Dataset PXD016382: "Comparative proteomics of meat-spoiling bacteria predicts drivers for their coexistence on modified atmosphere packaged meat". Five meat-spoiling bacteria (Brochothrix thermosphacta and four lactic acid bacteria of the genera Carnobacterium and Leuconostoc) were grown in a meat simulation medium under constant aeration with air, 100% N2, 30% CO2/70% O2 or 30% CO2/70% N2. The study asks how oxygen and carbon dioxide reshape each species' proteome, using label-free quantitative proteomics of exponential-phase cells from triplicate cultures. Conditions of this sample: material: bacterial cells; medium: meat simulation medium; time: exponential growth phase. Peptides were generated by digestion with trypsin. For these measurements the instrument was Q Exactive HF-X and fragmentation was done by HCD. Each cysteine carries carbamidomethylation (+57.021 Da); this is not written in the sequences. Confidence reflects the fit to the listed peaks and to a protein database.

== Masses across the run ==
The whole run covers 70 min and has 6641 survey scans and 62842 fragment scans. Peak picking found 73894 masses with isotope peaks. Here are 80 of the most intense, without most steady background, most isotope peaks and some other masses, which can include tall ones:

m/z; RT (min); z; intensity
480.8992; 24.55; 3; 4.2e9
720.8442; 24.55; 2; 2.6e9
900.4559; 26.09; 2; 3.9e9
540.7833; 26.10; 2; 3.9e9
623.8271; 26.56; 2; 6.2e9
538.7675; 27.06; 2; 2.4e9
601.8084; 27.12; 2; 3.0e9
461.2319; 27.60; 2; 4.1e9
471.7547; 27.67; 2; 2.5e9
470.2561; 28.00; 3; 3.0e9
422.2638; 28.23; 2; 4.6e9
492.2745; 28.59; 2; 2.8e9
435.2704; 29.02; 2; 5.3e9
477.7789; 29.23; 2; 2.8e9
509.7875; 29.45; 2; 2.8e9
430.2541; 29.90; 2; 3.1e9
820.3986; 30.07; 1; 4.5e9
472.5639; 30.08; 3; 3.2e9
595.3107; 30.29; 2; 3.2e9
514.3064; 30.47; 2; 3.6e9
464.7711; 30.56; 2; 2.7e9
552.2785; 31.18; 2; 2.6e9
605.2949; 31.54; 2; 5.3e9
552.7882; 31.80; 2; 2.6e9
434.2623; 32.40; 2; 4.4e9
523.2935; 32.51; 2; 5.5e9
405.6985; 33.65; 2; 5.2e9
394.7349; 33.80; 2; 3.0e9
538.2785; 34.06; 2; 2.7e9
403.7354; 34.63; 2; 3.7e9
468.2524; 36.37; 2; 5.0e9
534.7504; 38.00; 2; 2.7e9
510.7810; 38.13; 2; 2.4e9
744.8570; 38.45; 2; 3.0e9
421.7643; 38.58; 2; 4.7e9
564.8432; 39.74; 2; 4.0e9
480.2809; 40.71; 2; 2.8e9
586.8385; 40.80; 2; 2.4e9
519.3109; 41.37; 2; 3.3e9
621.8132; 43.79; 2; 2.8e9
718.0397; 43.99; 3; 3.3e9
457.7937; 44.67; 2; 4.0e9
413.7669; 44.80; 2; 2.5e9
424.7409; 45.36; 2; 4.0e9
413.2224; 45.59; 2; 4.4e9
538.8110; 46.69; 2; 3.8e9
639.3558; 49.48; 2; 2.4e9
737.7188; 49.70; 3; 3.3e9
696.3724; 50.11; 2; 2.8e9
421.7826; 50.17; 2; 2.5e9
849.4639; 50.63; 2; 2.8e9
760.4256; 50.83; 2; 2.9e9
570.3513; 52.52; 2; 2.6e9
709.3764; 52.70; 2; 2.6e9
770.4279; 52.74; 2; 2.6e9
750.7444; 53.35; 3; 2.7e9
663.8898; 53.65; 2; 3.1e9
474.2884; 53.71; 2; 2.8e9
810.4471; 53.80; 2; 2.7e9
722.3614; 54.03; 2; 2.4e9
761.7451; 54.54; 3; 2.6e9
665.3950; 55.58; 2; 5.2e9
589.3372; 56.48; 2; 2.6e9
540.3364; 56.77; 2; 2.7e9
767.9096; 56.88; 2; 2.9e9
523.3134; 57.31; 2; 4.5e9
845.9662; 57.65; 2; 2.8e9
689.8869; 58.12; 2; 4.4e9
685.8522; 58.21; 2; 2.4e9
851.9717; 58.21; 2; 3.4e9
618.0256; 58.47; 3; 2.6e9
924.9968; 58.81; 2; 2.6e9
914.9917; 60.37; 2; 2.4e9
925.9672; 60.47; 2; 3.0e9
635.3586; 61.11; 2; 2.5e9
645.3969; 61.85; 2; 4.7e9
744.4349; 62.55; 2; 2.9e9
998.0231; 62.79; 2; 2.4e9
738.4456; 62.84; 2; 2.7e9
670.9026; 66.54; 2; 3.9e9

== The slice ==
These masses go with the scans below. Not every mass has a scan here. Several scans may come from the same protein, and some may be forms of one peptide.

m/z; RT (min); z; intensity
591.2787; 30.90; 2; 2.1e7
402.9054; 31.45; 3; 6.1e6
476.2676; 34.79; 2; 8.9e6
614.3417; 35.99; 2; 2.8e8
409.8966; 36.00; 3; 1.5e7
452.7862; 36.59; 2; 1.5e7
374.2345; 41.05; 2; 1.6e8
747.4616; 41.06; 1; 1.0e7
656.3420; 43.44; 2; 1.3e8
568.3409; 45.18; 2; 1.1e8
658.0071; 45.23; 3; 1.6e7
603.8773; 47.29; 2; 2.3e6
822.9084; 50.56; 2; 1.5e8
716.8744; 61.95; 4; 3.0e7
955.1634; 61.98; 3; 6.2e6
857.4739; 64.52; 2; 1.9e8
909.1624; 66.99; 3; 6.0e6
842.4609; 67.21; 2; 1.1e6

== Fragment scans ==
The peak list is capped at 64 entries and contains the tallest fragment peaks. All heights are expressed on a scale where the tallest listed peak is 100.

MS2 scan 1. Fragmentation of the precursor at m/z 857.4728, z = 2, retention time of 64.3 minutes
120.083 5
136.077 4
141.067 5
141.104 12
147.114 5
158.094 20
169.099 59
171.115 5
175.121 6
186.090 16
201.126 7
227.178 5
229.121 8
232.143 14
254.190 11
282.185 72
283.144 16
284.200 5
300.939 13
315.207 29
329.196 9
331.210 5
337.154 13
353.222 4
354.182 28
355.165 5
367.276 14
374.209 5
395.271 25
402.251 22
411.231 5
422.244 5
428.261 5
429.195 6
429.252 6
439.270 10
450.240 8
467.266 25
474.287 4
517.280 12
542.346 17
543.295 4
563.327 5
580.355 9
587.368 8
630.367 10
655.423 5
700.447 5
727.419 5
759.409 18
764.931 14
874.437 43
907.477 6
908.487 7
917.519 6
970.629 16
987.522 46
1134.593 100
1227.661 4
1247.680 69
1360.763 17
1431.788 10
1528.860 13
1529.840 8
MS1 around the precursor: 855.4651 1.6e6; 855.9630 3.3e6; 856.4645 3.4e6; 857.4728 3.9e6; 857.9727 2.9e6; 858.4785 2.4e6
Proposed peptide: NAPAIIFIDEIDAVGR
Reliability: 0.99
Interpreted peaks: 1134.593 is y10, 282.185 is int(PAI), 1247.680 is y11, 169.099 is int(AP), 987.522 is y9, 874.437 is y8, 354.182 is b4, 395.271 is int(PAII), 467.266 is b5, 402.251 is y4, 158.094 is a2, 759.409 is y7, 1360.763 is y12, 186.090 is b2, 283.144 is b3, 232.143 is y2, 764.931 is y14++, 1528.860 is y14, 337.154 is b4-NH3, 517.280 is y5, 141.104 is int(AP-CO), 630.367 is y6, 439.270 is a5, 580.355 is b6, 450.240 is b5-NH3, 229.121 is int(ID), 201.126 is int(ID-CO), 175.121 is y1, 120.083 is immonium F, 727.419 is b7, 227.178 is int(II), 331.210 is y3, 655.423 is int(PAIIFI), 171.115 is int(AV), 563.327 is b6-NH3, 353.222 is int(APAI)

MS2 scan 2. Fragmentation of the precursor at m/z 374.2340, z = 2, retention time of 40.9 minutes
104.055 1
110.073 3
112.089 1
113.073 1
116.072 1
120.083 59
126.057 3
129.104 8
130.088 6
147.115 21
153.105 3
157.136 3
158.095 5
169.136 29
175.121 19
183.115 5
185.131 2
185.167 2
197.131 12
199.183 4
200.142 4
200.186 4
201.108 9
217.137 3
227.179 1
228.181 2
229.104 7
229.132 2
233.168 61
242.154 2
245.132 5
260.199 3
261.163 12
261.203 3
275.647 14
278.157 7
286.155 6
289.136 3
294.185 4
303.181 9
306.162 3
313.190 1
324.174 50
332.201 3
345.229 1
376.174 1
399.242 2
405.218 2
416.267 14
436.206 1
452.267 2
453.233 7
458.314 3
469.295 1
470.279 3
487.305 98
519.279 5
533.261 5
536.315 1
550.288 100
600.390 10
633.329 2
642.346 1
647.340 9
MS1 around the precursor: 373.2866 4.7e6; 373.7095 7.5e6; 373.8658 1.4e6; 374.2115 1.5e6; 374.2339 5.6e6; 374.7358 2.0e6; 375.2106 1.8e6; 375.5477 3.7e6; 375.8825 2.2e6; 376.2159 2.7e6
Proposed peptide: FIALGAR
Reliability: 0.99
Interpreted peaks: 487.305 is y5, 233.168 is a2, 120.083 is immonium F, 175.121 is y1, 416.267 is y4, 261.163 is b2, 600.390 is y6, 303.181 is y3, 286.155 is y3-NH3, 158.095 is y1-NH3, 332.201 is b3, 470.279 is y5-NH3, 157.136 is int(IA-CO), 185.131 is int(IA), 242.154 is int(ALG), 229.132 is y2-NH3, 399.242 is y4-NH3, 112.089 is immonium R-NH3, 313.190 is int(ALGA)

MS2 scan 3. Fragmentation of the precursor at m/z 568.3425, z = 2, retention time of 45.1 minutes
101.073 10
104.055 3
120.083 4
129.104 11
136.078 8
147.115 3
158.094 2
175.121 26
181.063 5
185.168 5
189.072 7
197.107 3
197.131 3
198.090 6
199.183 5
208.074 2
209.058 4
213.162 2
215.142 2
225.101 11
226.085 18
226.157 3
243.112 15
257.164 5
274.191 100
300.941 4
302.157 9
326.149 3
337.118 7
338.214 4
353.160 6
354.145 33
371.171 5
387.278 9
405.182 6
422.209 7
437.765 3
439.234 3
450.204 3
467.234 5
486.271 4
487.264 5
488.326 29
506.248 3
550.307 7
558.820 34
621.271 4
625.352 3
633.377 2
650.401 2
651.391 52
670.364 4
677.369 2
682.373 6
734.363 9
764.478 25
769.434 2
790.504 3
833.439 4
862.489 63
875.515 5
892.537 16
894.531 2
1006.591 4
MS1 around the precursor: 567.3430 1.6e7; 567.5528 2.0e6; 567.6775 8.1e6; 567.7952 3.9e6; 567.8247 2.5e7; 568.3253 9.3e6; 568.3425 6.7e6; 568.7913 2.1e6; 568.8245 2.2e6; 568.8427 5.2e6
Proposed peptide: [Gln->pyro-Glu]-QILVGRPDVR
Reliability: 0.90
Interpreted peaks: 274.191 is y2, 862.489 is b8, 175.121 is y1, 101.073 is immonium Q, 682.373 is y6-NH3, 257.164 is y2-NH3, 486.271 is y4, 338.214 is b3, 625.352 is y5-NH3, 197.131 is a2, 650.401 is b6, 158.094 is y1-NH3, 894.531 is y8-NH3, 633.377 is b6-NH3
Likely co-fragmented peptide: QNQLYTLVR, charge 2, m/z 567.83; its peaks: 243.112 is b2, 371.171 is b3, 387.278 is y3, 488.326 is y4, 651.391 is y5, 764.478 is y6, 892.537 is y7

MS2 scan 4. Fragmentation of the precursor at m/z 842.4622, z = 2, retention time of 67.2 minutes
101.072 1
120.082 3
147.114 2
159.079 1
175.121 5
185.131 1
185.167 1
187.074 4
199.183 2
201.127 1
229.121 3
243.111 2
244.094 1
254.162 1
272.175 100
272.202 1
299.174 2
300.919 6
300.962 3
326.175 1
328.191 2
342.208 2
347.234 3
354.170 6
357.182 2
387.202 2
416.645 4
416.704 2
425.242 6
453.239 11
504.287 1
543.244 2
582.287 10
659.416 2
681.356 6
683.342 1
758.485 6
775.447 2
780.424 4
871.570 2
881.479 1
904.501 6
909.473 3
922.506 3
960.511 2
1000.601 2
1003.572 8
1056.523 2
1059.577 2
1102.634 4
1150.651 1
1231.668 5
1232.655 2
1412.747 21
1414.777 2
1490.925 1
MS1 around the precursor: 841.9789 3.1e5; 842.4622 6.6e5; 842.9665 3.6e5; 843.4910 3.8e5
Proposed peptide: [Gln->pyro-Glu]-QELVEVVEFLKDPR
Reliability: 0.99
Interpreted peaks: 272.175 is y2, 1412.747 is b12, 453.239 is b4, 582.287 is b5, 1003.572 is y8, 354.170 is b3, 425.242 is a4, 904.501 is y7, 681.356 is b6, 1231.668 is y10, 175.121 is y1, 780.424 is b7, 1102.634 is y9, 229.121 is int(VE), 120.082 is immonium F, 909.473 is b8, 775.447 is y6, 328.191 is int(VEV), 1056.523 is b9, 387.202 is y3, 342.208 is int(ELV), 201.127 is int(VE-CO), 504.287 is int(FLKD), 326.175 is a3, 254.162 is y2-H2O, 101.072 is immonium Q

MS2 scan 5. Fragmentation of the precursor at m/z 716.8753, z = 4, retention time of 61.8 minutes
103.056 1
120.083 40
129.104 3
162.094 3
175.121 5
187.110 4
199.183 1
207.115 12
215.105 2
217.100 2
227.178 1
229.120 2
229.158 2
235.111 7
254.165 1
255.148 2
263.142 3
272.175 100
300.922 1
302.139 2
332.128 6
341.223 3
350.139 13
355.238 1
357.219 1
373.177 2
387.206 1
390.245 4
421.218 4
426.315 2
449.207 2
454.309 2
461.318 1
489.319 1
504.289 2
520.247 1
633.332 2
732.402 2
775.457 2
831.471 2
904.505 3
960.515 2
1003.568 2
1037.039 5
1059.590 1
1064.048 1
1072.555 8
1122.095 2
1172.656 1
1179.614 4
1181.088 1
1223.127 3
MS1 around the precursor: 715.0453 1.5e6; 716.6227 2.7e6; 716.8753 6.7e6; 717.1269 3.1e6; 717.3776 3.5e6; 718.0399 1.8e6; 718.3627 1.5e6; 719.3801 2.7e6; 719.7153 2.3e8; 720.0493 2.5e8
Proposed peptide: FSDVAGAEEEKQELVEVVEFLKDPR with an M+1 precursor
Reliability: 0.90
Interpreted peaks: 272.175 is y2, 120.083 is immonium F, 350.139 is b3, 207.115 is a2, 235.111 is b2, 332.128 is b3-H2O, 175.121 is y1, 187.110 is int(DV-CO), 904.505 is y7, 504.289 is int(FLKD), 302.139 is int(SDV), 1003.568 is y8, 229.120 is int(VE), 373.177 is int(SDVA), 255.148 is y2-NH3, 449.207 is b4, 775.457 is y6, 217.100 is b2-H2O, 215.105 is int(DV), 254.165 is y2-H2O, 520.247 is b5, 357.219 is int(LKD), 387.206 is y3

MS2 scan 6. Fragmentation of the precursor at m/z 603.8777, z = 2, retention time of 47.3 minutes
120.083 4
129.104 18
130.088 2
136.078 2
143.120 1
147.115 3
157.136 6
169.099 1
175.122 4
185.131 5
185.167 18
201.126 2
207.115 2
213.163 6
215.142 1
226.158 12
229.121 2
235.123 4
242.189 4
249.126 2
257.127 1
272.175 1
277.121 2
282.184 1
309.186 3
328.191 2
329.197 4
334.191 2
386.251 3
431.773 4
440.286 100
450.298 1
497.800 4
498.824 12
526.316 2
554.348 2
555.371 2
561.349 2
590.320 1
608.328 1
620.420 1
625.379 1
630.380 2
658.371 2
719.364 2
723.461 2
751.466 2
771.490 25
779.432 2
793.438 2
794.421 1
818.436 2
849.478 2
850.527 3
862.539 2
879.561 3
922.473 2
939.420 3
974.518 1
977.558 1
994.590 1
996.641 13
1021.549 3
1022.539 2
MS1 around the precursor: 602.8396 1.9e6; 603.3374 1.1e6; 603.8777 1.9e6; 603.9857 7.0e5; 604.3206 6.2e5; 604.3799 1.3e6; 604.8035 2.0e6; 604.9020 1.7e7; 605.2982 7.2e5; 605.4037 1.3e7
Proposed peptide: VLDPALLRPGR
Reliability: 0.35
Lower-ranked matches: something else, 0.65
Interpreted peaks: 440.286 is y8++, 185.167 is a2, 213.163 is b2, 157.136 is int(AL-CO), 185.131 is int(AL), 329.197 is y3, 497.800 is y9++, 175.122 is y1, 431.773 is y8-NH3++, 879.561 is y8, 328.191 is b3, 229.121 is int(LD), 201.126 is int(LD-CO), 862.539 is y8-NH3, 554.348 is y10++, 994.590 is y9, 977.558 is y9-NH3, 282.184 is int(PAL), 169.099 is int(PA)

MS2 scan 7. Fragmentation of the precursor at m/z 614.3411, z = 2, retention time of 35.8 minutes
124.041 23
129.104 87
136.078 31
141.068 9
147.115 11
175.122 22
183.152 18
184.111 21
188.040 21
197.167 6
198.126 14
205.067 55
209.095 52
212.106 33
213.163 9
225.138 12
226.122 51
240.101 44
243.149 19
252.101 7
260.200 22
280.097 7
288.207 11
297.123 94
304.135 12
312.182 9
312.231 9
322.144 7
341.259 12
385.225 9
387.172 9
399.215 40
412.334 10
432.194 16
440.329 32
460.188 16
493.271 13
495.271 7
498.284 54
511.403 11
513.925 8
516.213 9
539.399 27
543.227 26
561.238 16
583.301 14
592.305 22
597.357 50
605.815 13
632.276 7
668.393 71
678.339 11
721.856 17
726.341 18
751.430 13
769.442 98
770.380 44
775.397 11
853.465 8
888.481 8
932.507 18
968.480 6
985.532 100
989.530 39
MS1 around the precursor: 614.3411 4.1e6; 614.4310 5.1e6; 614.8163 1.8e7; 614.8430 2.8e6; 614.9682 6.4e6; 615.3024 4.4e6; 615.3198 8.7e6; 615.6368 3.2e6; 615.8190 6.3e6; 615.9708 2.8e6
Proposed peptide: NKPLADDVDLK
Reliability: 0.99
Interpreted peaks: 985.532 is y9, 129.104 is y1-H2O, 226.122 is b2-NH3, 260.200 is y2, 243.149 is b2, 493.271 is y9++, 225.138 is b2-H2O, 775.397 is y7, 147.115 is y1, 888.481 is y8, 968.480 is b9

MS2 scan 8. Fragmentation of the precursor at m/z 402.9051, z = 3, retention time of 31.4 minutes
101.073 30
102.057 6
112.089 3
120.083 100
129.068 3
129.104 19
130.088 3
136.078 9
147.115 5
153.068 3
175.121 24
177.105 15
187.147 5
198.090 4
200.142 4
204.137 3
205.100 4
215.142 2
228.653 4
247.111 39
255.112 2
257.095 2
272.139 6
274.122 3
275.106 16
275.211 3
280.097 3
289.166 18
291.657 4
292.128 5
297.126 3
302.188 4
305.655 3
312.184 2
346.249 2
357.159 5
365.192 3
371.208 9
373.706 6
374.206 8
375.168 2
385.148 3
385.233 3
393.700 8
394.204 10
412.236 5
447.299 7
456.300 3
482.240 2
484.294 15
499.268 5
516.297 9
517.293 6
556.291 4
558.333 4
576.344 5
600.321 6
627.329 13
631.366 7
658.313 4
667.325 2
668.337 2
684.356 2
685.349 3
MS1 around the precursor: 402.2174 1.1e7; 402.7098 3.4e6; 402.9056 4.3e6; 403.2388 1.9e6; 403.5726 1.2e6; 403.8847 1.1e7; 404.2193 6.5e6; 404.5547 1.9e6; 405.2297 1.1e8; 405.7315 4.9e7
Proposed peptide: VRDLFETAKK
Reliability: 0.99
Interpreted peaks: 120.083 is immonium F, 129.104 is y1-H2O, 484.294 is b4, 177.105 is b3-H2O++, 371.208 is b3, 447.299 is y4, 631.366 is b5, 102.057 is immonium E, 576.344 is y5, 147.115 is y1, 558.333 is y5-H2O, 275.211 is y2, 130.088 is y1-NH3, 456.300 is a4, 112.089 is immonium R-NH3, 346.249 is y3

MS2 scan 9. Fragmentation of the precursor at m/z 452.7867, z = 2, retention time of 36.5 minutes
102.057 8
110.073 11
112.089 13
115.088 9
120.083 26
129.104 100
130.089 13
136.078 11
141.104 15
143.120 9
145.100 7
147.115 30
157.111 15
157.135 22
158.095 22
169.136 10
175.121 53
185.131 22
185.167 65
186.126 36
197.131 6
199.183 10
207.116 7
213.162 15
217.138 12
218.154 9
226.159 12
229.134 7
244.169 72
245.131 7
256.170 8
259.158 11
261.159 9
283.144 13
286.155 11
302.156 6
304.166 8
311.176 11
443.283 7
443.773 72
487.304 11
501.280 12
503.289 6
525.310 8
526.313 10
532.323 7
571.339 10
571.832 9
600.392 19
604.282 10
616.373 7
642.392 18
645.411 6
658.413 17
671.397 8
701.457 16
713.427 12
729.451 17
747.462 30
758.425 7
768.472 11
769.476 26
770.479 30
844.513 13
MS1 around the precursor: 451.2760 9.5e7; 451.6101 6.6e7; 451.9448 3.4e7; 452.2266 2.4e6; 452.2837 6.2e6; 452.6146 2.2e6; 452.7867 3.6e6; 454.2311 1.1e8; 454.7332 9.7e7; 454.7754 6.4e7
Proposed peptide: RFIALGAR with an M+1 precursor
Reliability: 0.99
Interpreted peaks: 443.773 is prec-NH3++, 175.121 is y1, 747.462 is y7, 120.083 is immonium F, 158.095 is y1-NH3, 600.392 is y6, 729.451 is b7, 658.413 is b6, 701.457 is a7, 157.111 is y1-H2O, 112.089 is immonium R-NH3, 487.304 is y5, 286.155 is y3-NH3, 229.134 is y2-NH3, 443.283 is prec-H2O++

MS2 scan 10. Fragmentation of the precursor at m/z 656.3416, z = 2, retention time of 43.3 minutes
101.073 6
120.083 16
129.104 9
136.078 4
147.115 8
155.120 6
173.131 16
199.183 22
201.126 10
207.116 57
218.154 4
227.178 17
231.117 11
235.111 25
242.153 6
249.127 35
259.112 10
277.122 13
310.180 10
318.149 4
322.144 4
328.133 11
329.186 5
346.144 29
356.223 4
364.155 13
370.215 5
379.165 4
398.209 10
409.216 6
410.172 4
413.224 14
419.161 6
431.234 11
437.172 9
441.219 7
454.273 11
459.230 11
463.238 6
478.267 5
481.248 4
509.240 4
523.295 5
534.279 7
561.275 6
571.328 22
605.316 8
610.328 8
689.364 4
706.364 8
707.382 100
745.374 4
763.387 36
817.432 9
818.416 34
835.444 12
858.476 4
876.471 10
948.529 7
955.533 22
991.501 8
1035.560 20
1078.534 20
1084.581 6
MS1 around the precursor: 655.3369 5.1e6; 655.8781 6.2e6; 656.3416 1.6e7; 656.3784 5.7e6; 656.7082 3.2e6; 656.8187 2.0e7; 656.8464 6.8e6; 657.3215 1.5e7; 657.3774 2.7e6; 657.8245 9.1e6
Proposed peptide: EFSIQPSGGVYK
Reliability: 0.99
Interpreted peaks: 707.382 is y7, 249.127 is a2, 818.416 is y8-NH3, 346.144 is b3-H2O, 1035.560 is y10, 120.083 is immonium F, 173.131 is int(SI-CO), 277.122 is b2, 364.155 is b3, 835.444 is y8, 459.230 is b4-H2O, 201.126 is int(SI), 259.112 is b2-H2O, 398.209 is int(PSGGV), 310.180 is y2, 817.432 is y8-H2O, 129.104 is y1-H2O, 147.115 is y1, 610.328 is y6, 948.529 is y9, 409.216 is y8-H2O++, 561.275 is int(PSGGVY), 242.153 is int(IQ), 101.073 is immonium Q, 523.295 is y5, 329.186 is int(SIQ), 136.078 is immonium Y
Likely co-fragmented peptide: SFSDLGTAANMAK, charge 2, m/z 656.82; its peaks: 218.154 is y2, 235.111 is b2, 322.144 is b3, 437.172 is b4, 463.238 is y4, 534.279 is y5, 605.316 is y6, 706.364 is y7, 763.387 is y8, 876.471 is y9, 991.501 is y10, 1078.534 is y11

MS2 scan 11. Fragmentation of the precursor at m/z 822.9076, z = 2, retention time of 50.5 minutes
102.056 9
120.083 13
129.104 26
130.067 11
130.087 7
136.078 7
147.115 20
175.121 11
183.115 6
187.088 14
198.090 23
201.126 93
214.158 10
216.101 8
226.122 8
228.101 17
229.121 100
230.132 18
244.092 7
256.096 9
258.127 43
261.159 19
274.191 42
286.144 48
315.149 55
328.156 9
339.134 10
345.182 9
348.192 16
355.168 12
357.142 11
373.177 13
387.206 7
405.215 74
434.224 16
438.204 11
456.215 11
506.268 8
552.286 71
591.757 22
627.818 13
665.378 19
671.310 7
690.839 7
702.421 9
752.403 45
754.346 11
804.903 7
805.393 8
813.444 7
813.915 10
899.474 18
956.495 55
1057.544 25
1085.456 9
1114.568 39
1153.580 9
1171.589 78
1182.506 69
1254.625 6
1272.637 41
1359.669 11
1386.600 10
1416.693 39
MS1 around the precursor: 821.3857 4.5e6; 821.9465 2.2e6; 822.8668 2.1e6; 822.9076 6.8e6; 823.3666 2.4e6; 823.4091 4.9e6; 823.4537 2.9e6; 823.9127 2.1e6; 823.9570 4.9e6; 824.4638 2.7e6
Proposed peptide: VEGSTGGTGFSLFGSNK
Reliability: 0.99
Interpreted peaks: 229.121 is b2, 201.126 is a2, 1171.589 is y12, 405.215 is y4, 552.286 is y5, 956.495 is y9, 286.144 is b3, 752.403 is y7, 1272.637 is y13, 1416.693 is y15, 1114.568 is y11, 129.104 is y1-H2O, 1057.544 is y10, 198.090 is int(TGG-H2O), 147.115 is y1, 261.159 is y2, 899.474 is y8, 348.192 is y3, 373.177 is b4, 627.818 is y13-H2O++, 120.083 is immonium F, 355.168 is b4-H2O, 456.215 is b5-H2O, 1359.669 is y14, 1153.580 is y12-H2O, 345.182 is a4, 102.056 is immonium E, 216.101 is int(TGG), 387.206 is y4-H2O, 671.310 is b8-H2O, 130.087 is y1-NH3, 1254.625 is y13-H2O

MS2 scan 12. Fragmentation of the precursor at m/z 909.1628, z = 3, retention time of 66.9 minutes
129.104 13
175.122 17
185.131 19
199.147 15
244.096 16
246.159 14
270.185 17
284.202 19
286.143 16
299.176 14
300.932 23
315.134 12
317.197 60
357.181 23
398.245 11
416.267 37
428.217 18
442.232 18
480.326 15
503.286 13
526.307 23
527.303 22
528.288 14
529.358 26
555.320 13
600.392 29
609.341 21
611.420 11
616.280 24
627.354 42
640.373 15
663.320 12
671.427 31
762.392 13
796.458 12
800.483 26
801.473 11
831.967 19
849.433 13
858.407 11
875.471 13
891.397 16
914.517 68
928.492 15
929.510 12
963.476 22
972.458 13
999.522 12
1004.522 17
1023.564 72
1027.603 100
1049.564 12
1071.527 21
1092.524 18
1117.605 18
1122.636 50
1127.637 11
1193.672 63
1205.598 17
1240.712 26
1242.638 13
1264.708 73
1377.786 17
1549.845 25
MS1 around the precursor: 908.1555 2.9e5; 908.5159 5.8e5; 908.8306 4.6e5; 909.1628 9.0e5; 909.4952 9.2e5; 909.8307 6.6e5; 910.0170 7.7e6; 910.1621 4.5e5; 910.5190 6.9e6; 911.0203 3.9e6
Proposed peptide: VVAQQTPGFAGADLENVLNEAALVAAR with an M+1 precursor
Reliability: 0.99
Interpreted peaks: 1027.603 is y10, 914.517 is y9, 317.197 is y3, 627.354 is b6, 416.267 is y4, 671.427 is y7, 600.392 is y6, 529.358 is y5, 1240.712 is y12, 357.181 is int(LEN), 526.307 is b5, 609.341 is b6-H2O, 284.202 is int(ALV), 428.217 is int(LNEA), 270.185 is b3, 175.122 is y1, 244.096 is int(GAD), 928.492 is b9, 199.147 is b2, 246.159 is y2, 299.176 is int(VAQ), 1242.638 is b13, 315.134 is int(NEA), 1049.564 is y21++, 398.245 is b4

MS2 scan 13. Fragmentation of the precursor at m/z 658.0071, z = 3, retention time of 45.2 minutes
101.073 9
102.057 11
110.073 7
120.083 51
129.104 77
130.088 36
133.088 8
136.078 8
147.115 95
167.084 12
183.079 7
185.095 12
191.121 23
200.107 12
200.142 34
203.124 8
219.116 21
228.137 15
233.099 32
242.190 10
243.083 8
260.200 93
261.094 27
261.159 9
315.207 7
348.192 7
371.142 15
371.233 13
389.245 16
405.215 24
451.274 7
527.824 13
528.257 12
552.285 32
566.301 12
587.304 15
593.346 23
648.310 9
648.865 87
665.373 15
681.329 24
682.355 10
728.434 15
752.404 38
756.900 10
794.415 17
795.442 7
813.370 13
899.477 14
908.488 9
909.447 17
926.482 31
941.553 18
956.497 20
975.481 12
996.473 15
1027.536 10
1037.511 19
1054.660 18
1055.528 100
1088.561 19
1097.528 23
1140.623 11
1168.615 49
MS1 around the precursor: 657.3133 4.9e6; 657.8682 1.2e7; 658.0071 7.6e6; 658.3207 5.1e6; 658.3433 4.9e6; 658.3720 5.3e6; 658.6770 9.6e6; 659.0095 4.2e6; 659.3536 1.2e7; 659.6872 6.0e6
Against scan 11, this peptide measures about 327.20 Da heavier. Recurring here: that scan's y1, y2, y3, y4, y5, y7, y8 and y9.
Proposed peptide: AQKVEGSTGGTGFSLFGSNK
Reliability: 0.90
Interpreted peaks: 1055.528 is b12-H2O, 147.115 is y1, 129.104 is y1-H2O, 120.083 is immonium F, 752.404 is y7, 130.088 is y1-NH3, 552.285 is y5, 405.215 is y4, 956.497 is y9, 665.373 is y6, 899.477 is y8, 200.107 is b2, 102.057 is immonium E, 682.355 is b7-H2O, 101.073 is immonium Q, 261.159 is y2, 348.192 is y3, 183.079 is b2-NH3

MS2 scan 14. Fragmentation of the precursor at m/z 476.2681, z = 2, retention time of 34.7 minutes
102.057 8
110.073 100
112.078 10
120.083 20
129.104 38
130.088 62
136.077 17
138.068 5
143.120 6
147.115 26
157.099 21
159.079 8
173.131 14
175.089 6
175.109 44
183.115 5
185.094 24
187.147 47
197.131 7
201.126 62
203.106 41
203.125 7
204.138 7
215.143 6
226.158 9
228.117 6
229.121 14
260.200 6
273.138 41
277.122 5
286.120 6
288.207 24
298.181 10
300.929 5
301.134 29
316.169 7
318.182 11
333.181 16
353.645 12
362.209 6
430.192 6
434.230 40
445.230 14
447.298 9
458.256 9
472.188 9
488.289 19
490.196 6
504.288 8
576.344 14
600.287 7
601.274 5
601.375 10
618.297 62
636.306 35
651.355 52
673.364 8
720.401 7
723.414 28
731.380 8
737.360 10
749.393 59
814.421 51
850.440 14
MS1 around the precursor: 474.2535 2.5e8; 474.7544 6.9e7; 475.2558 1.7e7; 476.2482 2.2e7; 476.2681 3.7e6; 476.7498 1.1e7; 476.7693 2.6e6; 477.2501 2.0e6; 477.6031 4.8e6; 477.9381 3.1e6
Compared with scan 8, the neutral mass is about 255.17 Da lighter. The peaks in common include that scan's y1, y4 and y5. Moved by the same mass: that scan's b4 to 229.121 (b2 here).
Proposed peptide: DLFETAKK
Reliability: 0.95
Interpreted peaks: 201.126 is a2, 130.088 is y1-NH3, 129.104 is y1-H2O, 723.414 is y6, 147.115 is y1, 120.083 is immonium F, 576.344 is y5, 229.121 is b2, 447.298 is y4, 102.057 is immonium E, 362.209 is y6++

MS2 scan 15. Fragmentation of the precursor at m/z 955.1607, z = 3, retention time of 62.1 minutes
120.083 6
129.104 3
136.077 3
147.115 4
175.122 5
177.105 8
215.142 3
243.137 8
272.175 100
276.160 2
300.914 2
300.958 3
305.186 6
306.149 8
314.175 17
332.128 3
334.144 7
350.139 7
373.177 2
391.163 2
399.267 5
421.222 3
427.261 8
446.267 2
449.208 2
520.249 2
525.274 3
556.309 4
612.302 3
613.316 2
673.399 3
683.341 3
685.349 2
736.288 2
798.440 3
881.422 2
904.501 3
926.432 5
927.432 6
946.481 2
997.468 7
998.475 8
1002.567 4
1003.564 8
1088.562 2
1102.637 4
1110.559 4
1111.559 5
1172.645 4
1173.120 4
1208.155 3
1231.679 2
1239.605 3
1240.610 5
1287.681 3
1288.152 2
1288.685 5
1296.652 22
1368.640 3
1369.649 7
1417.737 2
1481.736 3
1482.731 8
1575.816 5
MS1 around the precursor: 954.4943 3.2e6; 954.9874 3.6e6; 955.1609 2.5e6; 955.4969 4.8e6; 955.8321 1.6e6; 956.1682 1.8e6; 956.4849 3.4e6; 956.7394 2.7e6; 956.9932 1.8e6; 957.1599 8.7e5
Compared with scan 4, this peptide measures about 1179.55 Da heavier. Shared peaks include scan 4's y1, y2, y7, y8, y9 and y10.
Proposed peptide: FSDVAGAEEEKQELVEVVEFLKDPR
Reliability: 0.90
Interpreted peaks: 272.175 is y2, 1296.652 is b23++, 1003.564 is y8, 350.139 is b3, 120.083 is immonium F, 175.122 is y1, 1102.637 is y9, 904.501 is y7, 332.128 is b3-H2O, 881.422 is b16++, 1231.679 is y10, 1288.152 is b23-NH3++, 373.177 is int(SDVA), 449.208 is b4, 520.249 is b5
Likely co-fragmented peptide: LEAILEELANEASGYSAK, charge 2, m/z 954.50; its peaks: 147.115 is y1, 243.137 is b2, 305.186 is y3, 314.175 is b3, 427.261 is b4, 525.274 is y5, 612.302 is y6, 683.341 is y7, 926.432 is y9, 997.468 is y10, 1110.559 is y11, 1239.605 is y12, 1368.640 is y13, 1481.736 is y14

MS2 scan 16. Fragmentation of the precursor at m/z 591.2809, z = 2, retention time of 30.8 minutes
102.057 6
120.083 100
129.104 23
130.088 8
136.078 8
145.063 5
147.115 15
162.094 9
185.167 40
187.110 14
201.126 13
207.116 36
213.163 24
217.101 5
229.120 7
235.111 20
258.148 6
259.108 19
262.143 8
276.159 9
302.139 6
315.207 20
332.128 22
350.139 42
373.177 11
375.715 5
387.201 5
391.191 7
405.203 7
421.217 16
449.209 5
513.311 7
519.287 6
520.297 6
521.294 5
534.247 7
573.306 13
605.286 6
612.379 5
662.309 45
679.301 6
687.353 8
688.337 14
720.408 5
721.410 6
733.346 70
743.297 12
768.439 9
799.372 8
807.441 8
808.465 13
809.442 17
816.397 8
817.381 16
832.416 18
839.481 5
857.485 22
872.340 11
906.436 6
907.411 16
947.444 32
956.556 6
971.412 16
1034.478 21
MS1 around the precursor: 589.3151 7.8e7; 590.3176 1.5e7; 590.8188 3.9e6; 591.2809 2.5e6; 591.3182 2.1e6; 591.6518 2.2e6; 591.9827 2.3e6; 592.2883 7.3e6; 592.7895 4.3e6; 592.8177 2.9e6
Proposed peptide: FSDVAGAEEEK
Reliability: 0.99
Interpreted peaks: 120.083 is immonium F, 733.346 is y7, 662.309 is y6, 350.139 is b3, 207.116 is a2, 947.444 is y9, 129.104 is y1-H2O, 332.128 is b3-H2O, 1034.478 is y10, 235.111 is b2, 832.416 is y8, 421.217 is a4, 147.115 is y1, 373.177 is int(SDVA), 276.159 is y2, 130.088 is y1-NH3, 534.247 is y4, 405.203 is y3, 102.057 is immonium E, 302.139 is int(SDV), 605.286 is y5, 258.148 is y2-H2O, 217.101 is b2-H2O, 449.209 is b4

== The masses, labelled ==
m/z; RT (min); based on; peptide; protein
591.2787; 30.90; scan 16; FSDVAGAEEEK; ftsH
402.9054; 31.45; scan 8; VRDLFETAKK; ftsH
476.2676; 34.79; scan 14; DLFETAKK; ftsH
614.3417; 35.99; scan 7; NKPLADDVDLK; ftsH
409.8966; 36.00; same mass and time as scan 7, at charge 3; NKPLADDVDLK; ftsH
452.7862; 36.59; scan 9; RFIALGAR with an M+1 precursor; ftsH
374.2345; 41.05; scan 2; FIALGAR; ftsH
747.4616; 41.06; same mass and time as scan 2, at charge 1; FIALGAR; ftsH
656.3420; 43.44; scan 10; EFSIQPSGGVYK; ftsH
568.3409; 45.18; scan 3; [Gln->pyro-Glu]-QILVGRPDVR; ftsH
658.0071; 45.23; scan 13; AQKVEGSTGGTGFSLFGSNK; ftsH
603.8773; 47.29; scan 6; VLDPALLRPGR (only a guess); ftsH, if the peptide is right
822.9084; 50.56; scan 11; VEGSTGGTGFSLFGSNK; ftsH
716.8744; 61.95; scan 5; FSDVAGAEEEKQELVEVVEFLKDPR with an M+1 precursor; ftsH
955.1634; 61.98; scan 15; FSDVAGAEEEKQELVEVVEFLKDPR; ftsH
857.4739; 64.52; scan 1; NAPAIIFIDEIDAVGR; ftsH
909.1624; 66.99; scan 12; VVAQQTPGFAGADLENVLNEAALVAAR with an M+1 precursor; ftsH
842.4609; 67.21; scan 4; [Gln->pyro-Glu]-QELVEVVEFLKDPR; ftsH

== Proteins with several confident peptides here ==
- Scans 1, 2, 3, 4, 5, 7, 8, 9, 10, 11, 12, 13, 14, 15 and 16: 14 peptides of ATP-dependent zinc metalloprotease FtsH (ftsH, A0AAW9K6C1). These scans cover residues 55-66, 74-93, 191-223, 273-298, 356-365 and 377-414 of its 711 residues. Scan 6 may belong here too.